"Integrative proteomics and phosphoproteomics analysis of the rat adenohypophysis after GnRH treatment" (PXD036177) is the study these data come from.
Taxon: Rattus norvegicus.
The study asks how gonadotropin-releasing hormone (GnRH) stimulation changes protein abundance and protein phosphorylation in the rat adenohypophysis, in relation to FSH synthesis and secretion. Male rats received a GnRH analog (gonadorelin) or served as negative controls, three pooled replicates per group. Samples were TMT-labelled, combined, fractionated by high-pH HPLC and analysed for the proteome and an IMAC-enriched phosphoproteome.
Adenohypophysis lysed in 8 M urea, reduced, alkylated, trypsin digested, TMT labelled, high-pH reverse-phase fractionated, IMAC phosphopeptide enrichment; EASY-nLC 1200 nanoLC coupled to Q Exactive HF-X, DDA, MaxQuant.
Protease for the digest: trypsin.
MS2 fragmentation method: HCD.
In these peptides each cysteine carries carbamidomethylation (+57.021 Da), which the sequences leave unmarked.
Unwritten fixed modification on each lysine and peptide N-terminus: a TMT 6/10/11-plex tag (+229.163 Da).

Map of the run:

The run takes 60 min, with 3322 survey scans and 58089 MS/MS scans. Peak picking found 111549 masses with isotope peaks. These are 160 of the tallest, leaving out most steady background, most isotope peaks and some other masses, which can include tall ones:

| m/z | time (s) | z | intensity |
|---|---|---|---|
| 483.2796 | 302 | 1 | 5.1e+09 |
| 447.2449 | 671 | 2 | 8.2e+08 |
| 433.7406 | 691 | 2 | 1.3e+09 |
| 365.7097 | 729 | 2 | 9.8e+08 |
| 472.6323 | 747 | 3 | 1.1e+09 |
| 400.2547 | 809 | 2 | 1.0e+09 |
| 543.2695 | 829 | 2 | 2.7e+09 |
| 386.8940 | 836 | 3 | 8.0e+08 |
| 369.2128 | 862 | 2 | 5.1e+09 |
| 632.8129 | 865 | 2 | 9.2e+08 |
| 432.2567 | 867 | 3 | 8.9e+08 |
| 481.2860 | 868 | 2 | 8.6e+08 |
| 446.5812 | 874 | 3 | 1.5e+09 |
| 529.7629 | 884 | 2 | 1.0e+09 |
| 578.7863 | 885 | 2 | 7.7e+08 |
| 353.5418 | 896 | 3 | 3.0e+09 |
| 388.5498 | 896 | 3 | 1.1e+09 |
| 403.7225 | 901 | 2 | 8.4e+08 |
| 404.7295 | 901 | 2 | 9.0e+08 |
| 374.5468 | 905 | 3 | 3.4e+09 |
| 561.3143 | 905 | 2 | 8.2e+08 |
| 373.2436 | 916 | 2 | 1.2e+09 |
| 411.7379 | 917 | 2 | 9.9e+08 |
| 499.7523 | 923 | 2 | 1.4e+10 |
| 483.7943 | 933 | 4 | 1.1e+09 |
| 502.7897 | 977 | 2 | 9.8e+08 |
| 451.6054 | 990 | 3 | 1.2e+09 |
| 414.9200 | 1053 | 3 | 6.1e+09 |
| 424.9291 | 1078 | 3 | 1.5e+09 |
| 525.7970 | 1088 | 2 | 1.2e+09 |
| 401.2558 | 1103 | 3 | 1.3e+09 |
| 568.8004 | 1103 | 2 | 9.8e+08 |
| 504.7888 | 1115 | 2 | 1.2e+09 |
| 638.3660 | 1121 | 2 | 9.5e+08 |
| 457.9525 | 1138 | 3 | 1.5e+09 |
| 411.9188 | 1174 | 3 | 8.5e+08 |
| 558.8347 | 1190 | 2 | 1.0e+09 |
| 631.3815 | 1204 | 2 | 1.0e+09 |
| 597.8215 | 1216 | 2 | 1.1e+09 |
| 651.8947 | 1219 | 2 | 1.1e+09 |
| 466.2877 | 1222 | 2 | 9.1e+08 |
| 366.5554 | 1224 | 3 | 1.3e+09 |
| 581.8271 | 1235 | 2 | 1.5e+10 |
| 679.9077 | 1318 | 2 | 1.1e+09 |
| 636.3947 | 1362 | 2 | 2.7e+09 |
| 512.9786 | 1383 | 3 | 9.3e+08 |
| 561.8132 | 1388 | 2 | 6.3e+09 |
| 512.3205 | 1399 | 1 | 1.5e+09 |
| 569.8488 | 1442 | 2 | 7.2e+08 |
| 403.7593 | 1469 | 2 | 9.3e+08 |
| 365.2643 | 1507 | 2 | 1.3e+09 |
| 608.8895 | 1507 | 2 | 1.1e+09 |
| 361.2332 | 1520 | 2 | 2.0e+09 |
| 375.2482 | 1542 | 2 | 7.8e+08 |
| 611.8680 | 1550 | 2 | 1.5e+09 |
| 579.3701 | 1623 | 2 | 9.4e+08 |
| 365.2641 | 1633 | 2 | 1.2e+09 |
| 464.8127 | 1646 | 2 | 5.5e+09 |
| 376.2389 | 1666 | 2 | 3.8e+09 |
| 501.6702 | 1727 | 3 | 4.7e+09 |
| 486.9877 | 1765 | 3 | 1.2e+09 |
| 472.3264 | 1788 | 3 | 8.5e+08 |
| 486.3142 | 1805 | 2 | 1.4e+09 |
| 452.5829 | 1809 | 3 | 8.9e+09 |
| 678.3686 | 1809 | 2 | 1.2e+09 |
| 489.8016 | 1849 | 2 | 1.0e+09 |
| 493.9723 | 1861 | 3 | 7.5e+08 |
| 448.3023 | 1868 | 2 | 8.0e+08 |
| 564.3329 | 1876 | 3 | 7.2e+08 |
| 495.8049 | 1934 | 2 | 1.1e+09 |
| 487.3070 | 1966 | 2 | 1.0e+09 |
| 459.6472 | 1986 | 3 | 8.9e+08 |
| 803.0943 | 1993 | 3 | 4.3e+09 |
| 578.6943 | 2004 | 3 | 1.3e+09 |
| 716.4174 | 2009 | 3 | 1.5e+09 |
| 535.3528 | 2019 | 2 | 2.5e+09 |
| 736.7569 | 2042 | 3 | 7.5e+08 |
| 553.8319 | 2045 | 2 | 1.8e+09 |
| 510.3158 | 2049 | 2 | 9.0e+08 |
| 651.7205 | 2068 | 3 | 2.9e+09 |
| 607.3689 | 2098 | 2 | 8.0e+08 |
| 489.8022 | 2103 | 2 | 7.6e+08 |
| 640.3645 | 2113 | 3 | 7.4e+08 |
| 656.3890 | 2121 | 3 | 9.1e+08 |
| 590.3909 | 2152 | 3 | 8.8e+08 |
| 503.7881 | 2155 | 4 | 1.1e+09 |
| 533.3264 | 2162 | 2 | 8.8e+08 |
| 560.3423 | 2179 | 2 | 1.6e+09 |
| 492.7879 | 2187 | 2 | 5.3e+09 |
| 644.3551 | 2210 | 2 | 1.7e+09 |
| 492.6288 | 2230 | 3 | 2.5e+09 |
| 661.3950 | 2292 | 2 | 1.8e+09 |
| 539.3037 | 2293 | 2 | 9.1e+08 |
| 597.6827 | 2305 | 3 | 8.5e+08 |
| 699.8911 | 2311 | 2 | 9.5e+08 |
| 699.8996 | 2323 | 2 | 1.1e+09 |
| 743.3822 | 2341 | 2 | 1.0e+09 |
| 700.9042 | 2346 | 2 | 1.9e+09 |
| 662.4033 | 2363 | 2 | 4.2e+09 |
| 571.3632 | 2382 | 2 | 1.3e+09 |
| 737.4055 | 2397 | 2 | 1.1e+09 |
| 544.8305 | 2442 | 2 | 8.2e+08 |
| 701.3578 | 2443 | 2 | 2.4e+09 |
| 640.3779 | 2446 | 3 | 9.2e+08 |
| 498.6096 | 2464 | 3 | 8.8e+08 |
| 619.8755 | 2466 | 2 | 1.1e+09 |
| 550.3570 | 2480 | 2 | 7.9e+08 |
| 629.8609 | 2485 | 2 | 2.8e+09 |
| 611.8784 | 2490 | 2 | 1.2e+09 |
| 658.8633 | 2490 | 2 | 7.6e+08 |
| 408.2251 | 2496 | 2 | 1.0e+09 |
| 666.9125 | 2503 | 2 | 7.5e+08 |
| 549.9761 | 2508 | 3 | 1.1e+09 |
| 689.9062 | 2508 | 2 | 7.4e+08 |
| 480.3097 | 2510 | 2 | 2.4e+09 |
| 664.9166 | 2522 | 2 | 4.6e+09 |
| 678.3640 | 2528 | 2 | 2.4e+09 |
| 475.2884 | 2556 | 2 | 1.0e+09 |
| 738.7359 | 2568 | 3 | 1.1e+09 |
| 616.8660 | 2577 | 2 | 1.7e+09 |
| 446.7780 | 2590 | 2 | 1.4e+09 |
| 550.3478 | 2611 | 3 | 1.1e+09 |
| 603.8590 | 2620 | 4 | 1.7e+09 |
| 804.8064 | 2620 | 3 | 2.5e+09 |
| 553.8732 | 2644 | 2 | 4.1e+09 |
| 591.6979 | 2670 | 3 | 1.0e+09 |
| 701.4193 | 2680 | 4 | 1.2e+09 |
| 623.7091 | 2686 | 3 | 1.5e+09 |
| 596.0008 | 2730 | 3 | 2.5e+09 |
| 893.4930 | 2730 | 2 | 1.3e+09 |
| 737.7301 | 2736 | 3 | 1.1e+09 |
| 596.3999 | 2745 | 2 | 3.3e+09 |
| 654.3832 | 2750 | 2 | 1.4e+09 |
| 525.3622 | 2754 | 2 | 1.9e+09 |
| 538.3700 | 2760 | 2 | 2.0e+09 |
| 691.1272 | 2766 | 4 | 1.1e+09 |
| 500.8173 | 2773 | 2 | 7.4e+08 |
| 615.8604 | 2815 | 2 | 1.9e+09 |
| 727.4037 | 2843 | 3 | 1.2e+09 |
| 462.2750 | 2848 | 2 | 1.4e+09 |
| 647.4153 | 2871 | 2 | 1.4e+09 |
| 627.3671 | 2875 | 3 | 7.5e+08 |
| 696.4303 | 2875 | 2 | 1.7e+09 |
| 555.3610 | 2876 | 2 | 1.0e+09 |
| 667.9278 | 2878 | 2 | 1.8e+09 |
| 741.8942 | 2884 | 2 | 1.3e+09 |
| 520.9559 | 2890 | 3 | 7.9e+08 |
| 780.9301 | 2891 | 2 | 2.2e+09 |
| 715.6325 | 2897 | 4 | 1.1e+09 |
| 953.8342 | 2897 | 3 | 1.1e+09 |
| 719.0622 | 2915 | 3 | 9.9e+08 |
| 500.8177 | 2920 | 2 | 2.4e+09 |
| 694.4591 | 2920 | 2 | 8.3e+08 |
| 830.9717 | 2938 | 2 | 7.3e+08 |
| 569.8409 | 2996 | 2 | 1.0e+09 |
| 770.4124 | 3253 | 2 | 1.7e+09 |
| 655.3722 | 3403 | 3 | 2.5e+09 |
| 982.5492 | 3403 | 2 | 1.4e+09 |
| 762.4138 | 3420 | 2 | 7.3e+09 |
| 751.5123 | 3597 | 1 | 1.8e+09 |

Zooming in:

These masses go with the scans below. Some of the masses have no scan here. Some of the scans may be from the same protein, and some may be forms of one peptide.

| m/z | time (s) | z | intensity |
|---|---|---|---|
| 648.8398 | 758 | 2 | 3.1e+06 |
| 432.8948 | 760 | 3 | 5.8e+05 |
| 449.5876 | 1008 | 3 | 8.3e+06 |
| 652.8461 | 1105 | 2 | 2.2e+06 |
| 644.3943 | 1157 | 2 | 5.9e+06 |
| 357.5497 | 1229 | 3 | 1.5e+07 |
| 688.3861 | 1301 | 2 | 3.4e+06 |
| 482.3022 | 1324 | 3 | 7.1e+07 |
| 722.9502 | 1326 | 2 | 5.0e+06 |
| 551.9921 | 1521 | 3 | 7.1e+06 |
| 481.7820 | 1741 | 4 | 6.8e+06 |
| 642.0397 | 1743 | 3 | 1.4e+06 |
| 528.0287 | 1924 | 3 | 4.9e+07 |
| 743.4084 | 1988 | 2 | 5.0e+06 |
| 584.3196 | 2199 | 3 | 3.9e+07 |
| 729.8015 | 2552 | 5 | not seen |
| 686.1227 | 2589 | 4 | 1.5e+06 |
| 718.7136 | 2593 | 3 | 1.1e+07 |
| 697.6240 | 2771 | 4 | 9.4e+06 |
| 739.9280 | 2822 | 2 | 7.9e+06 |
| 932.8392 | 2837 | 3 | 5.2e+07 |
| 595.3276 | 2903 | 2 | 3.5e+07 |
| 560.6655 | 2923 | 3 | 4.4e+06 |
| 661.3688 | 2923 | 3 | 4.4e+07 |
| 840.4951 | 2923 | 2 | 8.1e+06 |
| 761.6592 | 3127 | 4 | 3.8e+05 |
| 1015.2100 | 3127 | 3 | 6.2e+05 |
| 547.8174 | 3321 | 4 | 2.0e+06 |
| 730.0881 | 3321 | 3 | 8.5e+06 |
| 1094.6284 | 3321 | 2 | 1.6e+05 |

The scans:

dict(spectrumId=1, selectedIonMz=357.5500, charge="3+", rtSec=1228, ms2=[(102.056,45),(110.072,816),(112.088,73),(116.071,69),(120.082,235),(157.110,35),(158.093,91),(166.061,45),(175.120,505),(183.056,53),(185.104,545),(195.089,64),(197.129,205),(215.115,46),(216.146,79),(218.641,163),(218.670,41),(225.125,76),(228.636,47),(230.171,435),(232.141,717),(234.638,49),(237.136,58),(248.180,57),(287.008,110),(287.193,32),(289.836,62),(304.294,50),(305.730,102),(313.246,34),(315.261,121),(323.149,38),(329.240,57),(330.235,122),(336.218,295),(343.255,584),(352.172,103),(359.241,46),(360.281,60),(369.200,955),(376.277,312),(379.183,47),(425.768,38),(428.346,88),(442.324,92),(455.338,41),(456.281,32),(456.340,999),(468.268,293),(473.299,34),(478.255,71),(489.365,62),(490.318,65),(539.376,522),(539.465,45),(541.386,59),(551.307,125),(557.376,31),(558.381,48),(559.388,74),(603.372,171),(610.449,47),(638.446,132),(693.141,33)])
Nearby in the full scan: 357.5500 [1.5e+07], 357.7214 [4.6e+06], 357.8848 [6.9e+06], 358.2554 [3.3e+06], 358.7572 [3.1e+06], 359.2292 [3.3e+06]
Possible identities:
- LLM[+15.9949]VHGR, probability 99%
Annotation: 110.072 [immonium H], 112.088 [immonium R-17], 157.110 [y1-18], 158.093 [y1-17], 175.120 [y1], 185.104 [y3(2+)], 195.089 [int HG], 215.115 [y2-17], 230.171 [tag ion], 232.141 [y2], 234.638 [y4(2+)], 237.136 [int VH], 315.261 [a1], 336.218 [precursor-64(3+)], 343.255 [b1], 352.172 [y3-17], 369.200 [y3], 428.346 [a2], 456.340 [b2], 468.268 [y4], 539.376 [b3-64], 551.307 [y5-64], 603.372 [b3], 638.446 [b4-64]

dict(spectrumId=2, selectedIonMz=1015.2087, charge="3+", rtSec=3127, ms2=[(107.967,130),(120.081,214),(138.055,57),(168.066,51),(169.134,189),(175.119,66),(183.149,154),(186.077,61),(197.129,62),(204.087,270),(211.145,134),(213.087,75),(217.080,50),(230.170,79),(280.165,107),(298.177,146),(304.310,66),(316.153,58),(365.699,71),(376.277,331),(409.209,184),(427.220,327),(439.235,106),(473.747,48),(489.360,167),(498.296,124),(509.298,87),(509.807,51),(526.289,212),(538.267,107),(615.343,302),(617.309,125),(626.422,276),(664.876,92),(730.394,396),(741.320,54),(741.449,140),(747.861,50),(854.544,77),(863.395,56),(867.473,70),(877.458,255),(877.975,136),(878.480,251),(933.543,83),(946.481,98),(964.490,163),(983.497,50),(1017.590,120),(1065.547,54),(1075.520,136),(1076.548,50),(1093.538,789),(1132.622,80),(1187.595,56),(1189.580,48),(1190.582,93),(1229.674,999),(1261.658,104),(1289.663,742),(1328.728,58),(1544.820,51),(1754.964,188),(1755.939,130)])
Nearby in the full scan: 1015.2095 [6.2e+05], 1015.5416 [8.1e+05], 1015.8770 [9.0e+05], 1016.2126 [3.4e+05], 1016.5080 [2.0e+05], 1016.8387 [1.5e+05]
Possible identities:
- DTGNIFSEPVPLSEVPDYLDHIK, probability 99%
Annotation: 120.081 [immonium F], 169.134 [int PV-28], 183.149 [int PL-28], 197.129 [int PV], 211.145 [int PL], 213.087 [int PD], 217.080 [int SE], 230.170 [tag ion], 280.165 [int PLS-18], 298.177 [int PLS], 316.153 [int SEV], 376.277 [y1], 427.220 [int PLSE], 489.360 [y2], 509.298 [y6(2+)], 526.289 [int PLSEV], 615.343 [y8(2+)], 617.309 [b4], 626.422 [y3], 664.876 [y9(2+)], 730.394 [b5], 741.320 [int PDYLDH], 741.449 [y4], 854.544 [y5], 877.458 [b6], 877.975 [y13(2+)], 878.480 [y13(2+) iso1], 946.481 [b7-18], 964.490 [b7], 1017.590 [y6], 1065.547 [a8], 1075.520 [b8-18], 1093.538 [b8], 1132.622 [y7], 1190.582 [b9], 1229.674 [y8], 1261.658 [a10], 1289.663 [b10], 1328.728 [y9], 1544.820 [y11], 1754.964 [y13]

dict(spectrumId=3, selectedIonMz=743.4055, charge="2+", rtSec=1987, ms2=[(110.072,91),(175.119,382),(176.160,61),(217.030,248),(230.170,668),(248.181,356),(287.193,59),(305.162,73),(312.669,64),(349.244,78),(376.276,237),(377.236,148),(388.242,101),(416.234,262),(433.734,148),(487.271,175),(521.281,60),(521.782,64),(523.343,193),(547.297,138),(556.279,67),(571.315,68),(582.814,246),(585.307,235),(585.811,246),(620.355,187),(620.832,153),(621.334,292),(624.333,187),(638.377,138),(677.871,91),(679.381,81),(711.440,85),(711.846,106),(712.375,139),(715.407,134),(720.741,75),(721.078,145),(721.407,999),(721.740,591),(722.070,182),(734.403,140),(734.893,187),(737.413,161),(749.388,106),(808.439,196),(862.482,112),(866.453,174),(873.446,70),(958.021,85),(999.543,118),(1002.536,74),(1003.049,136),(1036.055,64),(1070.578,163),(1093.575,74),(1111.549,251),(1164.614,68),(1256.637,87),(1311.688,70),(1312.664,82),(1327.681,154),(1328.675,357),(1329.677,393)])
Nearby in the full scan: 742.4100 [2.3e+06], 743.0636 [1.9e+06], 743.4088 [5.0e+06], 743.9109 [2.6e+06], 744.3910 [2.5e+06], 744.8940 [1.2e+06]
Possible identities:
- GEAHLELNAFR, probability 99%
Annotation: 110.072 [immonium H], 175.119 [y1], 230.170 [tag ion], 287.193 [b1], 305.162 [y2-17], 388.242 [a2], 416.234 [b2], 433.734 [b6(2+)], 487.271 [b3], 547.297 [b8(2+)], 582.814 [b9(2+)], 620.355 [y5], 624.333 [b4], 734.403 [precursor-18(2+)], 734.893 [precursor-17(2+)], 737.413 [b5], 749.388 [y6], 862.482 [y7], 866.453 [b6], 999.543 [y8], 1070.578 [y9], 1093.575 [b8], 1164.614 [b9], 1311.688 [b10]

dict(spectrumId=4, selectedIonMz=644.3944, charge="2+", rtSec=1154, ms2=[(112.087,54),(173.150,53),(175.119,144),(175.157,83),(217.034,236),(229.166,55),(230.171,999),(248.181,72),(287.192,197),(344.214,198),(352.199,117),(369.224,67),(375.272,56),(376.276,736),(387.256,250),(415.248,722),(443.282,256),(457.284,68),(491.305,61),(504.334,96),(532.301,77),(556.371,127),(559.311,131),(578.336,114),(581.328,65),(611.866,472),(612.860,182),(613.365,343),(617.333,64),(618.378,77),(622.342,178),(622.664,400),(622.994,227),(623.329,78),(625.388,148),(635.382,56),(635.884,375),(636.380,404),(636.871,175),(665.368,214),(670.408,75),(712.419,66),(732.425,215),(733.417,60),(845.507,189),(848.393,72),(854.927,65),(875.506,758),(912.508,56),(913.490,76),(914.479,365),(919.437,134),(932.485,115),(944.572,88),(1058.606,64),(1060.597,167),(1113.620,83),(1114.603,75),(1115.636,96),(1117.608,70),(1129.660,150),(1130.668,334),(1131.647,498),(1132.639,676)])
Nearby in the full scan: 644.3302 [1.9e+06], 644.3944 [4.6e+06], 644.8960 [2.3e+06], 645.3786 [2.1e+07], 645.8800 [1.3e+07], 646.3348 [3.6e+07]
Possible identities:
- NVINNQK, probability 99%
Annotation: 230.171 [tag ion], 344.214 [b1], 376.276 [y1], 443.282 [b2], 504.334 [y2], 556.371 [b3], 618.378 [y3], 635.382 [precursor-18(2+)], 635.884 [precursor-17(2+)], 636.380 [precursor-17(2+) iso1], 670.408 [b4], 732.425 [y4], 845.507 [y5], 912.508 [b6], 944.572 [y6]
Another precursor seems to contribute: CNLACAPPR, charge 2, m/z 644.33; its peaks: 175.119 [y1], 369.224 [y3], 617.333 [b3], 848.393 [b5], 919.437 [b6]

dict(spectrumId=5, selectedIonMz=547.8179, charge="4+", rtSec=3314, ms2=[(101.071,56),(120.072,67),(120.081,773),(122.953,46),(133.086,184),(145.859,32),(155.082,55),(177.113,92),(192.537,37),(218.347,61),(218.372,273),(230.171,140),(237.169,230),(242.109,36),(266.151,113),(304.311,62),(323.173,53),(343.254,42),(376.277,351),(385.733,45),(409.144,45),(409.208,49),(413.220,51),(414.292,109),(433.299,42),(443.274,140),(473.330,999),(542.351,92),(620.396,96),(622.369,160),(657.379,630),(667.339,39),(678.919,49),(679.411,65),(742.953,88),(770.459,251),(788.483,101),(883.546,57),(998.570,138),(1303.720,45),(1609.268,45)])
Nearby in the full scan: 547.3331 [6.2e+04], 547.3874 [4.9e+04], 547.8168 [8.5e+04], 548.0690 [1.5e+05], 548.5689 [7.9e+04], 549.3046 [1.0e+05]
Possible identities:
- ALQDILDFTGPPAFPK, probability 99%
Annotation: 101.071 [immonium Q], 120.081 [immonium F], 155.082 [int GP], 230.171 [tag ion], 237.169 [y2(2+)], 266.151 [int PPA], 323.173 [int GPPA], 376.277 [y1], 413.220 [int PPAF], 414.292 [b2], 443.274 [y6(2+)], 473.330 [y2], 542.351 [b3], 620.396 [y3], 657.379 [b4], 770.459 [b5], 788.483 [y5], 883.546 [b6], 998.570 [b7], 1303.720 [b10]

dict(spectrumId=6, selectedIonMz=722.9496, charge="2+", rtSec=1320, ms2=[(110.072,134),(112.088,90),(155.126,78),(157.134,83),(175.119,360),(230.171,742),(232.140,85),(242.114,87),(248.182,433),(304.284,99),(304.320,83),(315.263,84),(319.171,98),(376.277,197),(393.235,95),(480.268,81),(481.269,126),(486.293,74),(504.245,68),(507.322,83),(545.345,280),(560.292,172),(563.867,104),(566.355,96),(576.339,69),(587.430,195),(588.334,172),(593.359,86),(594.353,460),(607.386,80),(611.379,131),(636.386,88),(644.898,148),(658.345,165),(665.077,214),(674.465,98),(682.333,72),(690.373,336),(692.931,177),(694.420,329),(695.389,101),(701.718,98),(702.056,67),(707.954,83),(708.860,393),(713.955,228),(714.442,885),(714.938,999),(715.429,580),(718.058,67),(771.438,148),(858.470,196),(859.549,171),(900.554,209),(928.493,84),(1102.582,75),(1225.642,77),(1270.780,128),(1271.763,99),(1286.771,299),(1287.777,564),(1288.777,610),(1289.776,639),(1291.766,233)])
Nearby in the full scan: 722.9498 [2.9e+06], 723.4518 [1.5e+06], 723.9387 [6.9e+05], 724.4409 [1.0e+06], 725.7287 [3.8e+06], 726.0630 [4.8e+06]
Possible identities:
- KSPEIISGR, probability 99%
Annotation: 112.088 [immonium R-17], 175.119 [y1], 230.171 [tag ion], 232.140 [y2], 319.171 [y3], 507.322 [b5(2+)], 545.345 [y5], 563.867 [b6(2+)], 587.430 [b1], 607.386 [b7(2+)], 674.465 [b2], 713.955 [precursor-18(2+)], 714.442 [precursor-17(2+)], 714.938 [precursor-17(2+) iso1], 771.438 [y7], 858.470 [y8], 900.554 [b4], 1270.780 [b8]

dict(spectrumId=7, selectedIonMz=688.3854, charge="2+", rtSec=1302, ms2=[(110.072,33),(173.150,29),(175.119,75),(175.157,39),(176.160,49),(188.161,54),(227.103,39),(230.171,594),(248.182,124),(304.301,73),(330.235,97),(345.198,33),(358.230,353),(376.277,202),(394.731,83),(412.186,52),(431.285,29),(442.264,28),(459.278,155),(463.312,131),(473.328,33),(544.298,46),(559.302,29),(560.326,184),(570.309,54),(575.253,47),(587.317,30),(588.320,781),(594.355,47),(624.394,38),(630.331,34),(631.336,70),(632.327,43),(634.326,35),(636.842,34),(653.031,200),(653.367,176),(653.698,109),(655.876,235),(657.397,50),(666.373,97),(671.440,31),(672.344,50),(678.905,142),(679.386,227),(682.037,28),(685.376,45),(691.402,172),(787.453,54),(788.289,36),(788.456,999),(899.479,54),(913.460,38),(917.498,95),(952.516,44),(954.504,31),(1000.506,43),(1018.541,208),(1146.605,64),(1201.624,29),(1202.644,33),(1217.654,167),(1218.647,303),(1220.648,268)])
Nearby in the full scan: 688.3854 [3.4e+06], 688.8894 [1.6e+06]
Possible identities:
- QTEPPMSK, probability 99%
Annotation: 227.103 [int EP], 230.171 [tag ion], 330.235 [a1], 358.230 [b1], 376.277 [y1], 394.731 [y5(2+)], 431.285 [a2], 459.278 [b2], 463.312 [y2], 560.326 [a3], 570.309 [b3-18], 588.320 [b3], 594.355 [y3], 679.386 [precursor-18(2+)], 685.376 [b4], 691.402 [y4], 788.456 [y5], 913.460 [b6], 917.498 [y6], 1000.506 [b7], 1018.541 [y7]

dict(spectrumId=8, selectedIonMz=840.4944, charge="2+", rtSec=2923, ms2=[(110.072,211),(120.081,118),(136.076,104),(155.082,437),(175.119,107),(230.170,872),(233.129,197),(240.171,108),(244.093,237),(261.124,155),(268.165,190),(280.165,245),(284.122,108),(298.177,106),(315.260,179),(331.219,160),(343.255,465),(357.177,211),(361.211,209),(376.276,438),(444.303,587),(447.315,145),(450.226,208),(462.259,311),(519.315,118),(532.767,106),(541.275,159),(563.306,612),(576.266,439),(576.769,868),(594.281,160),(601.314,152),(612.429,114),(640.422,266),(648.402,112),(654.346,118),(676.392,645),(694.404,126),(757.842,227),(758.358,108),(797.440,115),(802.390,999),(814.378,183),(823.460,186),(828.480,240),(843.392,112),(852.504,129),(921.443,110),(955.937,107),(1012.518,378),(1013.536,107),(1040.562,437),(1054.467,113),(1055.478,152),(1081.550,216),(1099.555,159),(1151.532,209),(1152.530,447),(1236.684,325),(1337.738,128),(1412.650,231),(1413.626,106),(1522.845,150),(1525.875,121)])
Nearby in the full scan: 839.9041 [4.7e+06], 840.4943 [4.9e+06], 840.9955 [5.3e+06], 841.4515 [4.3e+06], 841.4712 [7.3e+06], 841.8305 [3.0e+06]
Possible identities:
- LTPVPDSFFAK, probability 99%
Annotation: 120.081 [immonium F], 230.170 [tag ion], 280.165 [int TPV-18], 298.177 [int TPV], 315.260 [a1], 343.255 [b1], 376.276 [y1], 444.303 [b2], 447.315 [y2], 612.429 [a4], 640.422 [b4], 828.480 [y5], 852.504 [b6], 1040.562 [y7], 1236.684 [y9], 1337.738 [y10]

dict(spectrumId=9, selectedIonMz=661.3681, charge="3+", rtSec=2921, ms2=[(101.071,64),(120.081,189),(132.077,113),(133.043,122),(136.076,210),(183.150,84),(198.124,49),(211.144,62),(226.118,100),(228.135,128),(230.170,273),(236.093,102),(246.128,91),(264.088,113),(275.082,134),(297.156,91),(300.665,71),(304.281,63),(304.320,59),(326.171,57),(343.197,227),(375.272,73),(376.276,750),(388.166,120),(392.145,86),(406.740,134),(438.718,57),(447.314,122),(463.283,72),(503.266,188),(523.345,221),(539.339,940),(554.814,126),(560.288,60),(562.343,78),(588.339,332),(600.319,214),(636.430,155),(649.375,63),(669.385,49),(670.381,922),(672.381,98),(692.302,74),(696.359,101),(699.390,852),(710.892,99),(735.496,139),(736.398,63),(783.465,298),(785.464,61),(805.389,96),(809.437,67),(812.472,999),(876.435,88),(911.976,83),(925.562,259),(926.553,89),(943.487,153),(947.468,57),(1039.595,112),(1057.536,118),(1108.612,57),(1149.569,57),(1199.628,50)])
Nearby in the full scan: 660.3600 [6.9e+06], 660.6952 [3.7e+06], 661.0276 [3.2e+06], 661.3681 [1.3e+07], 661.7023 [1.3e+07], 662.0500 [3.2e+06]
Possible identities:
- EGSPVLLNCLMYK, probability 99%
Annotation: 133.043 [immonium C(cam)], 136.076 [immonium Y], 228.135 [int LN], 230.170 [tag ion], 275.082 [int NC], 376.276 [y1], 388.166 [int LNC], 503.266 [b3], 539.339 [y2], 600.319 [b4], 670.381 [y3], 699.390 [b5], 783.465 [y4], 812.472 [b6], 925.562 [b7], 943.487 [y5], 1039.595 [b8], 1057.536 [y6], 1199.628 [b9]

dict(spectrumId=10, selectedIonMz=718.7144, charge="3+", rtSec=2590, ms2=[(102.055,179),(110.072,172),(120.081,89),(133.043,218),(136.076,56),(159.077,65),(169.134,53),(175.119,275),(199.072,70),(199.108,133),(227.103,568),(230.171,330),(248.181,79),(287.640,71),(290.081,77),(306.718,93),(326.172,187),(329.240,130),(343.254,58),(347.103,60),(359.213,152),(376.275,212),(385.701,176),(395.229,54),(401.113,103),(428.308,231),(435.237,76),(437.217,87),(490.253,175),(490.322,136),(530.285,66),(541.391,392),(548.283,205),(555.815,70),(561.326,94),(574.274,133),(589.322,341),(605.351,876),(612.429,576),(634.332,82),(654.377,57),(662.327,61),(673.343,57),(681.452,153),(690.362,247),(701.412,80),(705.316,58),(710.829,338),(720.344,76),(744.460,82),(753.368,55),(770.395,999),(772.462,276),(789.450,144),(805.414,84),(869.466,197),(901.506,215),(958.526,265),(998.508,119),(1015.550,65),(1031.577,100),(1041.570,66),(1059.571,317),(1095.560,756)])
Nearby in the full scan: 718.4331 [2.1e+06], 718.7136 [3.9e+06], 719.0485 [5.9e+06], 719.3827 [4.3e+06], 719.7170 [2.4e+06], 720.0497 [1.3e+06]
Possible identities:
- VVIACEGTPEVPVHFDR, probability 99%
Annotation: 102.055 [immonium E], 110.072 [immonium H], 120.081 [immonium F], 133.043 [immonium C(cam)], 159.077 [int GT], 175.119 [y1], 199.108 [int TP], 227.103 [int PE], 230.171 [tag ion], 287.640 [y4(2+)], 290.081 [int CE], 326.172 [int PEV], 329.240 [b1], 347.103 [int CEG], 385.701 [y6(2+)], 428.308 [b2], 435.237 [y7(2+)], 437.217 [y3], 541.391 [b3], 548.283 [y9(2+)], 574.274 [y4], 612.429 [b4], 673.343 [y5], 744.460 [a5], 753.368 [y6-17], 770.395 [y6], 772.462 [b5], 869.466 [y7], 901.506 [b6], 958.526 [b7], 998.508 [y8], 1031.577 [a8], 1041.570 [b8-18], 1059.571 [b8], 1095.560 [y9]

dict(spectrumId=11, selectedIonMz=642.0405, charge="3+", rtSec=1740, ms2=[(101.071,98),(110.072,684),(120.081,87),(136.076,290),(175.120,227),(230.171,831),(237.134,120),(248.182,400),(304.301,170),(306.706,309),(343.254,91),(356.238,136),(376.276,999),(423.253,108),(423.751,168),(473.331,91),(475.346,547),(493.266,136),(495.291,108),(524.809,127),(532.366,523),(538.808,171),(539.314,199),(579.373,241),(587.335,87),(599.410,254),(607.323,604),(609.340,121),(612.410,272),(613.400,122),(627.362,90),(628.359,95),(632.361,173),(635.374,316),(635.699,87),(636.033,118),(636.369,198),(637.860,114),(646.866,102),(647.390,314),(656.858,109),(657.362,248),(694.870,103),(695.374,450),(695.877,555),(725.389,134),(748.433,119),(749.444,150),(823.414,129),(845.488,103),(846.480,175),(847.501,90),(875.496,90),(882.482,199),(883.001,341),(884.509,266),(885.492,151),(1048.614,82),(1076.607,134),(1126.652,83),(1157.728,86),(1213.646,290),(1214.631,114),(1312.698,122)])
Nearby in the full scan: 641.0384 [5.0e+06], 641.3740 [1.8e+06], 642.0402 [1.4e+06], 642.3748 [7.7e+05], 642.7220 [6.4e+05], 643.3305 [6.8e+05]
Possible identities:
- RENLENIDVHVK, probability 90%
Annotation: 110.072 [immonium H], 230.171 [tag ion], 306.706 [y3(2+)], 356.238 [y4(2+)], 376.276 [y1], 475.346 [y2], 493.266 [b6(2+)], 607.323 [b8(2+)], 612.410 [y3], 636.033 [precursor-18(3+)], 636.369 [precursor-17(3+)], 656.858 [b9(2+)], 725.389 [b10(2+)], 1213.646 [b8], 1312.698 [b9]

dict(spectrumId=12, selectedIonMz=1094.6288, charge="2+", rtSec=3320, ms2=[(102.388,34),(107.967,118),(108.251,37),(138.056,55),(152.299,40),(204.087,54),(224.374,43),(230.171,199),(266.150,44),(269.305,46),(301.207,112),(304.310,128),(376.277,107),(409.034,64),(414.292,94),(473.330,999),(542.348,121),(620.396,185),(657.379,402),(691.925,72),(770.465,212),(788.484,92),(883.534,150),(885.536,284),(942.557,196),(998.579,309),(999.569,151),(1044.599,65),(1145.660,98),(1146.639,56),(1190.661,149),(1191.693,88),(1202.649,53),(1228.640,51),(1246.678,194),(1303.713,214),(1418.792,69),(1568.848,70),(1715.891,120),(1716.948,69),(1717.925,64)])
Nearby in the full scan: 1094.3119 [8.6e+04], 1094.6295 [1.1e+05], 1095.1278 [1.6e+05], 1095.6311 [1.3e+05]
Same neutral mass as scan 5, at another charge and at about the same time. Recurring here: that scan's b5, b6, b7, b10, y1, y2, y3 and y5.
Possible identities:
- ALQDILDFTGPPAFPK, probability 99%
Annotation: 230.171 [tag ion], 266.150 [int PPA], 301.207 [b1], 376.277 [y1], 414.292 [b2], 473.330 [y2], 542.348 [b3], 620.396 [y3], 657.379 [b4], 770.465 [b5], 788.484 [y5], 883.534 [b6], 885.536 [y6], 942.557 [y7], 998.579 [b7], 1145.660 [b8], 1190.661 [y9], 1246.678 [b9], 1303.713 [b10], 1418.792 [y11], 1568.848 [b13], 1715.891 [b14]

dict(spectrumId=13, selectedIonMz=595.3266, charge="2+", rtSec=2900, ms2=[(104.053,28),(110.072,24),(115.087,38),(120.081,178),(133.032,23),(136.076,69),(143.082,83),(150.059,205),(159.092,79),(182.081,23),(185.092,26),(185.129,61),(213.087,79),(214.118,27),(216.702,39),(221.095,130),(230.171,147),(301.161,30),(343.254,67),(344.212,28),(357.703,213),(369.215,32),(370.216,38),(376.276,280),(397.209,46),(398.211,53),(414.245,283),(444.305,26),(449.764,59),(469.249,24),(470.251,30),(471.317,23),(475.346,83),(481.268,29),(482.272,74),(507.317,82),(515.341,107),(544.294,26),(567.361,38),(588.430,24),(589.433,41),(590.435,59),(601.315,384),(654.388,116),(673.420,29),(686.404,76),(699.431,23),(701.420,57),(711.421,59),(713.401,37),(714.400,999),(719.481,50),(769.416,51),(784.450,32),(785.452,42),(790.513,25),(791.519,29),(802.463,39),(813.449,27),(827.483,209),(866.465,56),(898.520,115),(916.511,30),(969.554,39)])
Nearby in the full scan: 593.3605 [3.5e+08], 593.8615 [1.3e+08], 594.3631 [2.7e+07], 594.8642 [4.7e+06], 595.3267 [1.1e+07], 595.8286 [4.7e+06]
Possible identities:
- DAGAGLLAAAM, probability 99%
Annotation: 104.053 [immonium M], 150.059 [y1], 214.118 [int AAA], 221.095 [y2], 230.171 [tag ion], 544.294 [b4], 601.315 [b5], 686.404 [a6], 714.400 [b6], 827.483 [b7], 898.520 [b8], 969.554 [b9]

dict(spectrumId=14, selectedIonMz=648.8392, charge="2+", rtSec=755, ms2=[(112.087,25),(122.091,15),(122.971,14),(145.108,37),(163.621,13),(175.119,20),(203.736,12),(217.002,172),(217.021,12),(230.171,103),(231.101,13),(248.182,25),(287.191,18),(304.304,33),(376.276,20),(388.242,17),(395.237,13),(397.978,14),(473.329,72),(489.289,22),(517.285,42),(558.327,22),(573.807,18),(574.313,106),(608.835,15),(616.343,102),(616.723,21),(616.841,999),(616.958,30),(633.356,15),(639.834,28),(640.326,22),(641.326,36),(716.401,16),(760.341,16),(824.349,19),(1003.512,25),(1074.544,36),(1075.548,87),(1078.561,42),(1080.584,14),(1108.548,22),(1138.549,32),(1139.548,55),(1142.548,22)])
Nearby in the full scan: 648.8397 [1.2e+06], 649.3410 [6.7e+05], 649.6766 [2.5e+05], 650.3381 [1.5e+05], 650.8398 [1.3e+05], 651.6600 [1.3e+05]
Possible identities:
- GTEM[+15.9949]CPK, probability 99%
Annotation: 230.171 [tag ion], 287.191 [b1], 376.276 [y1], 388.242 [b2], 473.329 [y2], 489.289 [a3], 517.285 [b3], 616.841 [precursor-64(2+)], 633.356 [y3], 639.834 [precursor-18(2+)], 640.326 [precursor-17(2+)], 716.401 [y4-64], 824.349 [b5]

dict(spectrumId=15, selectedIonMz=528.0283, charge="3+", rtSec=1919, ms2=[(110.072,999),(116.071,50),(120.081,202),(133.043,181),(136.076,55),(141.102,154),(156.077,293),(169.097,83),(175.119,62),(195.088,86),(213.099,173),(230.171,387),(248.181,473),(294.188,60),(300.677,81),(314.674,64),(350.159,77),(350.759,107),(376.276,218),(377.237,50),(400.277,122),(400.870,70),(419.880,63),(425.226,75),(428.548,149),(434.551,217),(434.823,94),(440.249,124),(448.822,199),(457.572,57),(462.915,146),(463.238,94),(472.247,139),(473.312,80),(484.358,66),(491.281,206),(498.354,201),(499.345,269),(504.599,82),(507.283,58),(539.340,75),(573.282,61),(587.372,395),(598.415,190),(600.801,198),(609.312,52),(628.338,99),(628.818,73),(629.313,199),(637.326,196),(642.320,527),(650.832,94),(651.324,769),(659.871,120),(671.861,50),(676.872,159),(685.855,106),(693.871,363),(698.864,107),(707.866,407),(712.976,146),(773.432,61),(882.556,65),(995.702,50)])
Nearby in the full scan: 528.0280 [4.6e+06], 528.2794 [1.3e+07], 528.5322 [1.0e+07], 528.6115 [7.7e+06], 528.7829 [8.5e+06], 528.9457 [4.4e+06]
Possible identities:
- IKPVVPNK, probability 90%
Annotation: 230.171 [tag ion], 294.188 [y3(2+)], 350.759 [b2(2+)], 376.276 [y1], 448.822 [b4(2+)], 498.354 [b5(2+)], 587.372 [y3], 882.556 [y6], 995.702 [b5]

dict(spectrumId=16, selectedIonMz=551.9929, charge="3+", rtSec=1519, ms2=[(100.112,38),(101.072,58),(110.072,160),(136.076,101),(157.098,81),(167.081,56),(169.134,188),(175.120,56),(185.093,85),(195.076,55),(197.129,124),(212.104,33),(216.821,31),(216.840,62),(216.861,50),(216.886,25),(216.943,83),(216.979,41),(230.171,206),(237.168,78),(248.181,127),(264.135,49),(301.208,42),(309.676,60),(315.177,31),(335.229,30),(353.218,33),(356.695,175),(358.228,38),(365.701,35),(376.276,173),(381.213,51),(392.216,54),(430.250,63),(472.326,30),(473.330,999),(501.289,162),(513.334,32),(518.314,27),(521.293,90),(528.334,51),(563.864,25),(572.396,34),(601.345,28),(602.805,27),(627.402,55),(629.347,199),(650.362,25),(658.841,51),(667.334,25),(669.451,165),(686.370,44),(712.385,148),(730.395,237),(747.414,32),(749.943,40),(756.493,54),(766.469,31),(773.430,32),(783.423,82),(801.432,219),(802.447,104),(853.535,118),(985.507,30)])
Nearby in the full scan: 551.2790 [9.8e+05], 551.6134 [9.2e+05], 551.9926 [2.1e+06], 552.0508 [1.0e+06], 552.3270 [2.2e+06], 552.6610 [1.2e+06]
Possible identities:
- EAAQTAPSPVPK, probability 98%
Annotation: 101.072 [immonium Q], 157.098 [int PS-28], 167.081 [int PS-18], 169.134 [int PV-28], 185.093 [int PS], 197.129 [int PV], 230.171 [tag ion], 237.168 [y2(2+)], 335.229 [y4(2+)], 376.276 [y1], 381.213 [int PSPV], 430.250 [b2], 473.330 [y2], 501.289 [b3], 572.396 [y3], 629.347 [b4], 669.451 [y4], 712.385 [b5-18], 730.395 [b5], 783.423 [b6-18], 801.432 [b6], 853.535 [y6], 985.507 [b8]

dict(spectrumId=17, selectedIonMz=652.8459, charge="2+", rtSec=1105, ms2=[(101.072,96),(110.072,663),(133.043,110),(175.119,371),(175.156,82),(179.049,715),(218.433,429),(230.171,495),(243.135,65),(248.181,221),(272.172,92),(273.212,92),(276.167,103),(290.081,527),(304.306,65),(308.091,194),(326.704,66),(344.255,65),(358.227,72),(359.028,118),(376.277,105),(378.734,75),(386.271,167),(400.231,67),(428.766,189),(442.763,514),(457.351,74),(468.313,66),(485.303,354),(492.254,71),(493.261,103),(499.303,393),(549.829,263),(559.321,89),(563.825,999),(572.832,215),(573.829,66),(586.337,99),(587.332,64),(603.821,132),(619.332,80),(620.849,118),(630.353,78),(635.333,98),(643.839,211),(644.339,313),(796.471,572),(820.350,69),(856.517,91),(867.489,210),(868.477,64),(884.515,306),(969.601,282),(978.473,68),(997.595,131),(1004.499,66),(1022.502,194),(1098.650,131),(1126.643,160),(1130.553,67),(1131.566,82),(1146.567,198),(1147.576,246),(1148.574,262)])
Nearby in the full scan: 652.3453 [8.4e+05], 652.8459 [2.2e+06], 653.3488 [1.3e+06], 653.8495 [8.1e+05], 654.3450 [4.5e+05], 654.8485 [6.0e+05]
Possible identities:
- RVPSSQIEC, probability 98%
Annotation: 101.072 [immonium Q], 133.043 [immonium C(cam)], 179.049 [y1], 230.171 [tag ion], 243.135 [int IE], 290.081 [y2-18], 308.091 [y2], 326.704 [b4-17(2+)], 378.734 [b5(2+)], 386.271 [b1], 442.763 [b6(2+)], 468.313 [b2-17], 499.303 [b7(2+)], 563.825 [b8(2+)], 643.839 [precursor-18(2+)], 644.339 [precursor-18(2+) iso1], 820.350 [y7], 856.517 [a6], 867.489 [b6-17], 884.515 [b6], 969.601 [a7], 997.595 [b7], 1098.650 [a8], 1126.643 [b8]

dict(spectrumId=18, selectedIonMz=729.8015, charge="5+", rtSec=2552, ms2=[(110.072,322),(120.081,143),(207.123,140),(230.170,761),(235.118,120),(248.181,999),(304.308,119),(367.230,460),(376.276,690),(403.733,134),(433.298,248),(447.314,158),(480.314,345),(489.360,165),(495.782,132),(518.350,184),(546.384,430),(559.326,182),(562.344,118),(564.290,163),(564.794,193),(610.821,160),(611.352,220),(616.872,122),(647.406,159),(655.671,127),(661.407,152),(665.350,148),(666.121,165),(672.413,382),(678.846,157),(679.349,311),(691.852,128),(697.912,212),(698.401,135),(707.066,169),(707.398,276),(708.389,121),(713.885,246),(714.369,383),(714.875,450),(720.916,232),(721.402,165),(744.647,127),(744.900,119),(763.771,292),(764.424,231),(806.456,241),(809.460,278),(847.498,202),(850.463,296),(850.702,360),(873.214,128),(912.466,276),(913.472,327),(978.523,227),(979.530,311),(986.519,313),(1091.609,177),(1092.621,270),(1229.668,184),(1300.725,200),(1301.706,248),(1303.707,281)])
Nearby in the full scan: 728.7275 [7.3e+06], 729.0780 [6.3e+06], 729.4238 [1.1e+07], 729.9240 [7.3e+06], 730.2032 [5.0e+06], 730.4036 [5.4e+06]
Possible identities: unassigned

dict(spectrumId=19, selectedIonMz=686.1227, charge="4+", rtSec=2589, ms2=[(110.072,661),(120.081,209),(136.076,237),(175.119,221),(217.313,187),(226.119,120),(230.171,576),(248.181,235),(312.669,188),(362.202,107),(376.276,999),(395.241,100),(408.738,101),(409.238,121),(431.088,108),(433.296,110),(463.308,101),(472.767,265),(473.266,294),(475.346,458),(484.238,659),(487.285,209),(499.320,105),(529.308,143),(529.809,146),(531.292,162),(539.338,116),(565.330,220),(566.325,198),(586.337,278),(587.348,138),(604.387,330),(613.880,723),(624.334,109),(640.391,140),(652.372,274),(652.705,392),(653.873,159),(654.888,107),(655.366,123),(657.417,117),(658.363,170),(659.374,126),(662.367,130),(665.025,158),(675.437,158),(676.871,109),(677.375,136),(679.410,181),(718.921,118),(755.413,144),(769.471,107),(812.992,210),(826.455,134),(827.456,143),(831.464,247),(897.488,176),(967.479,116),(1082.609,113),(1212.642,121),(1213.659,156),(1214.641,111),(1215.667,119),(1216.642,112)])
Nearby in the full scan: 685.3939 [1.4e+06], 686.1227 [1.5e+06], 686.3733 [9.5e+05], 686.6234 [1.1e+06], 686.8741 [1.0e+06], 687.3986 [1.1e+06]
Possible identities: no reliable match

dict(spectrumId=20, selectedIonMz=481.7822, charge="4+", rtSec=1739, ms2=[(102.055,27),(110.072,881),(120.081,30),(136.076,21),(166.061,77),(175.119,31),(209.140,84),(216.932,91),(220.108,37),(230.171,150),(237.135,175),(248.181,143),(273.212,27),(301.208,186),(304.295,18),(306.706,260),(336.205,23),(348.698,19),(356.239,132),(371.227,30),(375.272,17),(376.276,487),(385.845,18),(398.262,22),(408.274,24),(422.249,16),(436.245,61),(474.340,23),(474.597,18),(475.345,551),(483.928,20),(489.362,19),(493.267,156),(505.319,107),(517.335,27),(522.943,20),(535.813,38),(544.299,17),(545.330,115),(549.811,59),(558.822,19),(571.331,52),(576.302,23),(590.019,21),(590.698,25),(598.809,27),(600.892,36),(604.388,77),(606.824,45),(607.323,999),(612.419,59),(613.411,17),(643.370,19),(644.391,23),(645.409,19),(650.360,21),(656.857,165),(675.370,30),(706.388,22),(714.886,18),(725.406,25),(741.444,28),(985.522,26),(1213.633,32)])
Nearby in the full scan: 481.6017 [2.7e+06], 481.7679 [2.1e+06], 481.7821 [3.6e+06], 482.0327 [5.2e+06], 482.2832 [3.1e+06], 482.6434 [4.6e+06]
The same neutral mass as scan 11, in a different charge state and at about the same time. Recurring here: that scan's b6(2+), b8, b8(2+), b9(2+), y1, y2, y3(2+) and y4(2+).
Possible identities:
- RENLENIDVHVK, probability 99%
Annotation: 102.055 [immonium E], 110.072 [immonium H], 209.140 [int VH-28], 230.171 [tag ion], 237.135 [int VH], 306.706 [y3(2+)], 336.205 [int VHV], 356.239 [y4(2+)], 376.276 [y1], 436.245 [b5(2+)], 475.345 [y2], 483.928 [b10(3+)], 493.267 [b6(2+)], 549.811 [b7(2+)], 598.809 [b8-17(2+)], 607.323 [b8(2+)], 656.857 [b9(2+)], 985.522 [b6], 1213.633 [b8]

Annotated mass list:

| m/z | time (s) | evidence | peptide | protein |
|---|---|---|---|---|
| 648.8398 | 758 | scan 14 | GTEM[+15.9949]CPK | Prpf6 |
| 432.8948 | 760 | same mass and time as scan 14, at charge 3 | GTEM[+15.9949]CPK | Prpf6 |
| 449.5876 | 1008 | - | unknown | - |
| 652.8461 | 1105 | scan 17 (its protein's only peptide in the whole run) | RVPSSQIEC | Klhl11 (rests on one peptide) |
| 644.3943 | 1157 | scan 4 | NVINNQK | Atp9a |
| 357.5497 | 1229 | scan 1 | LLM[+15.9949]VHGR | Atp9a |
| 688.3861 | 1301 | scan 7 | QTEPPMSK | Map7d2 |
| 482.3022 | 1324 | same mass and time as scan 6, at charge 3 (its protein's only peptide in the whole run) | KSPEIISGR | Mpc1 (rests on one peptide) |
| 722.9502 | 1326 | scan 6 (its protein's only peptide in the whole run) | KSPEIISGR | Mpc1 (rests on one peptide) |
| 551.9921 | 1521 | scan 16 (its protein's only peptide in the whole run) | EAAQTAPSPVPK | Ccnd3 (rests on one peptide) |
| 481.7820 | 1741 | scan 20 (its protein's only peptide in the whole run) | RENLENIDVHVK | Serpinb1a (rests on one peptide) |
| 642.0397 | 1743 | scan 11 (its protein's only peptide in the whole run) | RENLENIDVHVK | Serpinb1a (rests on one peptide) |
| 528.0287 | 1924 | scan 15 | IKPVVPNK | Map7d2 |
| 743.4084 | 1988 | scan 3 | GEAHLELNAFR | Atp9a |
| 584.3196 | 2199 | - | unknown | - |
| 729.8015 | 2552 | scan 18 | unknown | - |
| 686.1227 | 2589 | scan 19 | unknown | - |
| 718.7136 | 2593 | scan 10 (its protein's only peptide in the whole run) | VVIACEGTPEVPVHFDR | Rnase4 (rests on one peptide) |
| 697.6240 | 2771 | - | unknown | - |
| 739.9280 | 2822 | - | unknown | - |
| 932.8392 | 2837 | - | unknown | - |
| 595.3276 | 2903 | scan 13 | DAGAGLLAAAM | Stt3a |
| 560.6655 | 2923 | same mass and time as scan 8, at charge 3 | LTPVPDSFFAK | Prpf6 |
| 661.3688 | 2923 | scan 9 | EGSPVLLNCLMYK | Stt3a |
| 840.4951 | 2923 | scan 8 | LTPVPDSFFAK | Prpf6 |
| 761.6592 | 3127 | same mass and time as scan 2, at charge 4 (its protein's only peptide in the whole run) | DTGNIFSEPVPLSEVPDYLDHIK | a variant or close relative of Brpf3 (rests on one peptide) |
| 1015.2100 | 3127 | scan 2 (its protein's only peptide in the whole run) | DTGNIFSEPVPLSEVPDYLDHIK | a variant or close relative of Brpf3 (rests on one peptide) |
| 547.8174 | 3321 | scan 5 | ALQDILDFTGPPAFPK | Map7d2 |
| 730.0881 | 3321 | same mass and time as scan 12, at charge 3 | ALQDILDFTGPPAFPK | Map7d2 |
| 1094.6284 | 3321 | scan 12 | ALQDILDFTGPPAFPK | Map7d2 |

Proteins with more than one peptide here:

- Scans 1, 3 and 4: 3 peptides of Phospholipid-transporting ATPase (Atp9a, A0A8I6GI47). These scans cover residues 114-120, 768-778 and 885-891 of its 1105 residues.
- Scans 5, 7, 12 and 15: 3 peptides of MAP7 domain-containing protein 2 (Map7d2, D4A4L4). These scans cover residues 213-220, 610-617 and 716-731 of its 763 residues.
- Scans 8 and 14: 2 peptides of Pre-mRNA-processing factor 6 (Prpf6, A1A5S1). These scans cover residues 179-189 and 335-341 of its 941 residues.
- Scans 9 and 13: 2 peptides of Dolichyl-diphosphooligosaccharide--protein glycosyltransferase subunit STT3A (Stt3a, A0A8I6AND0). These scans cover residues 188-198 and 677-689 of its 753 residues.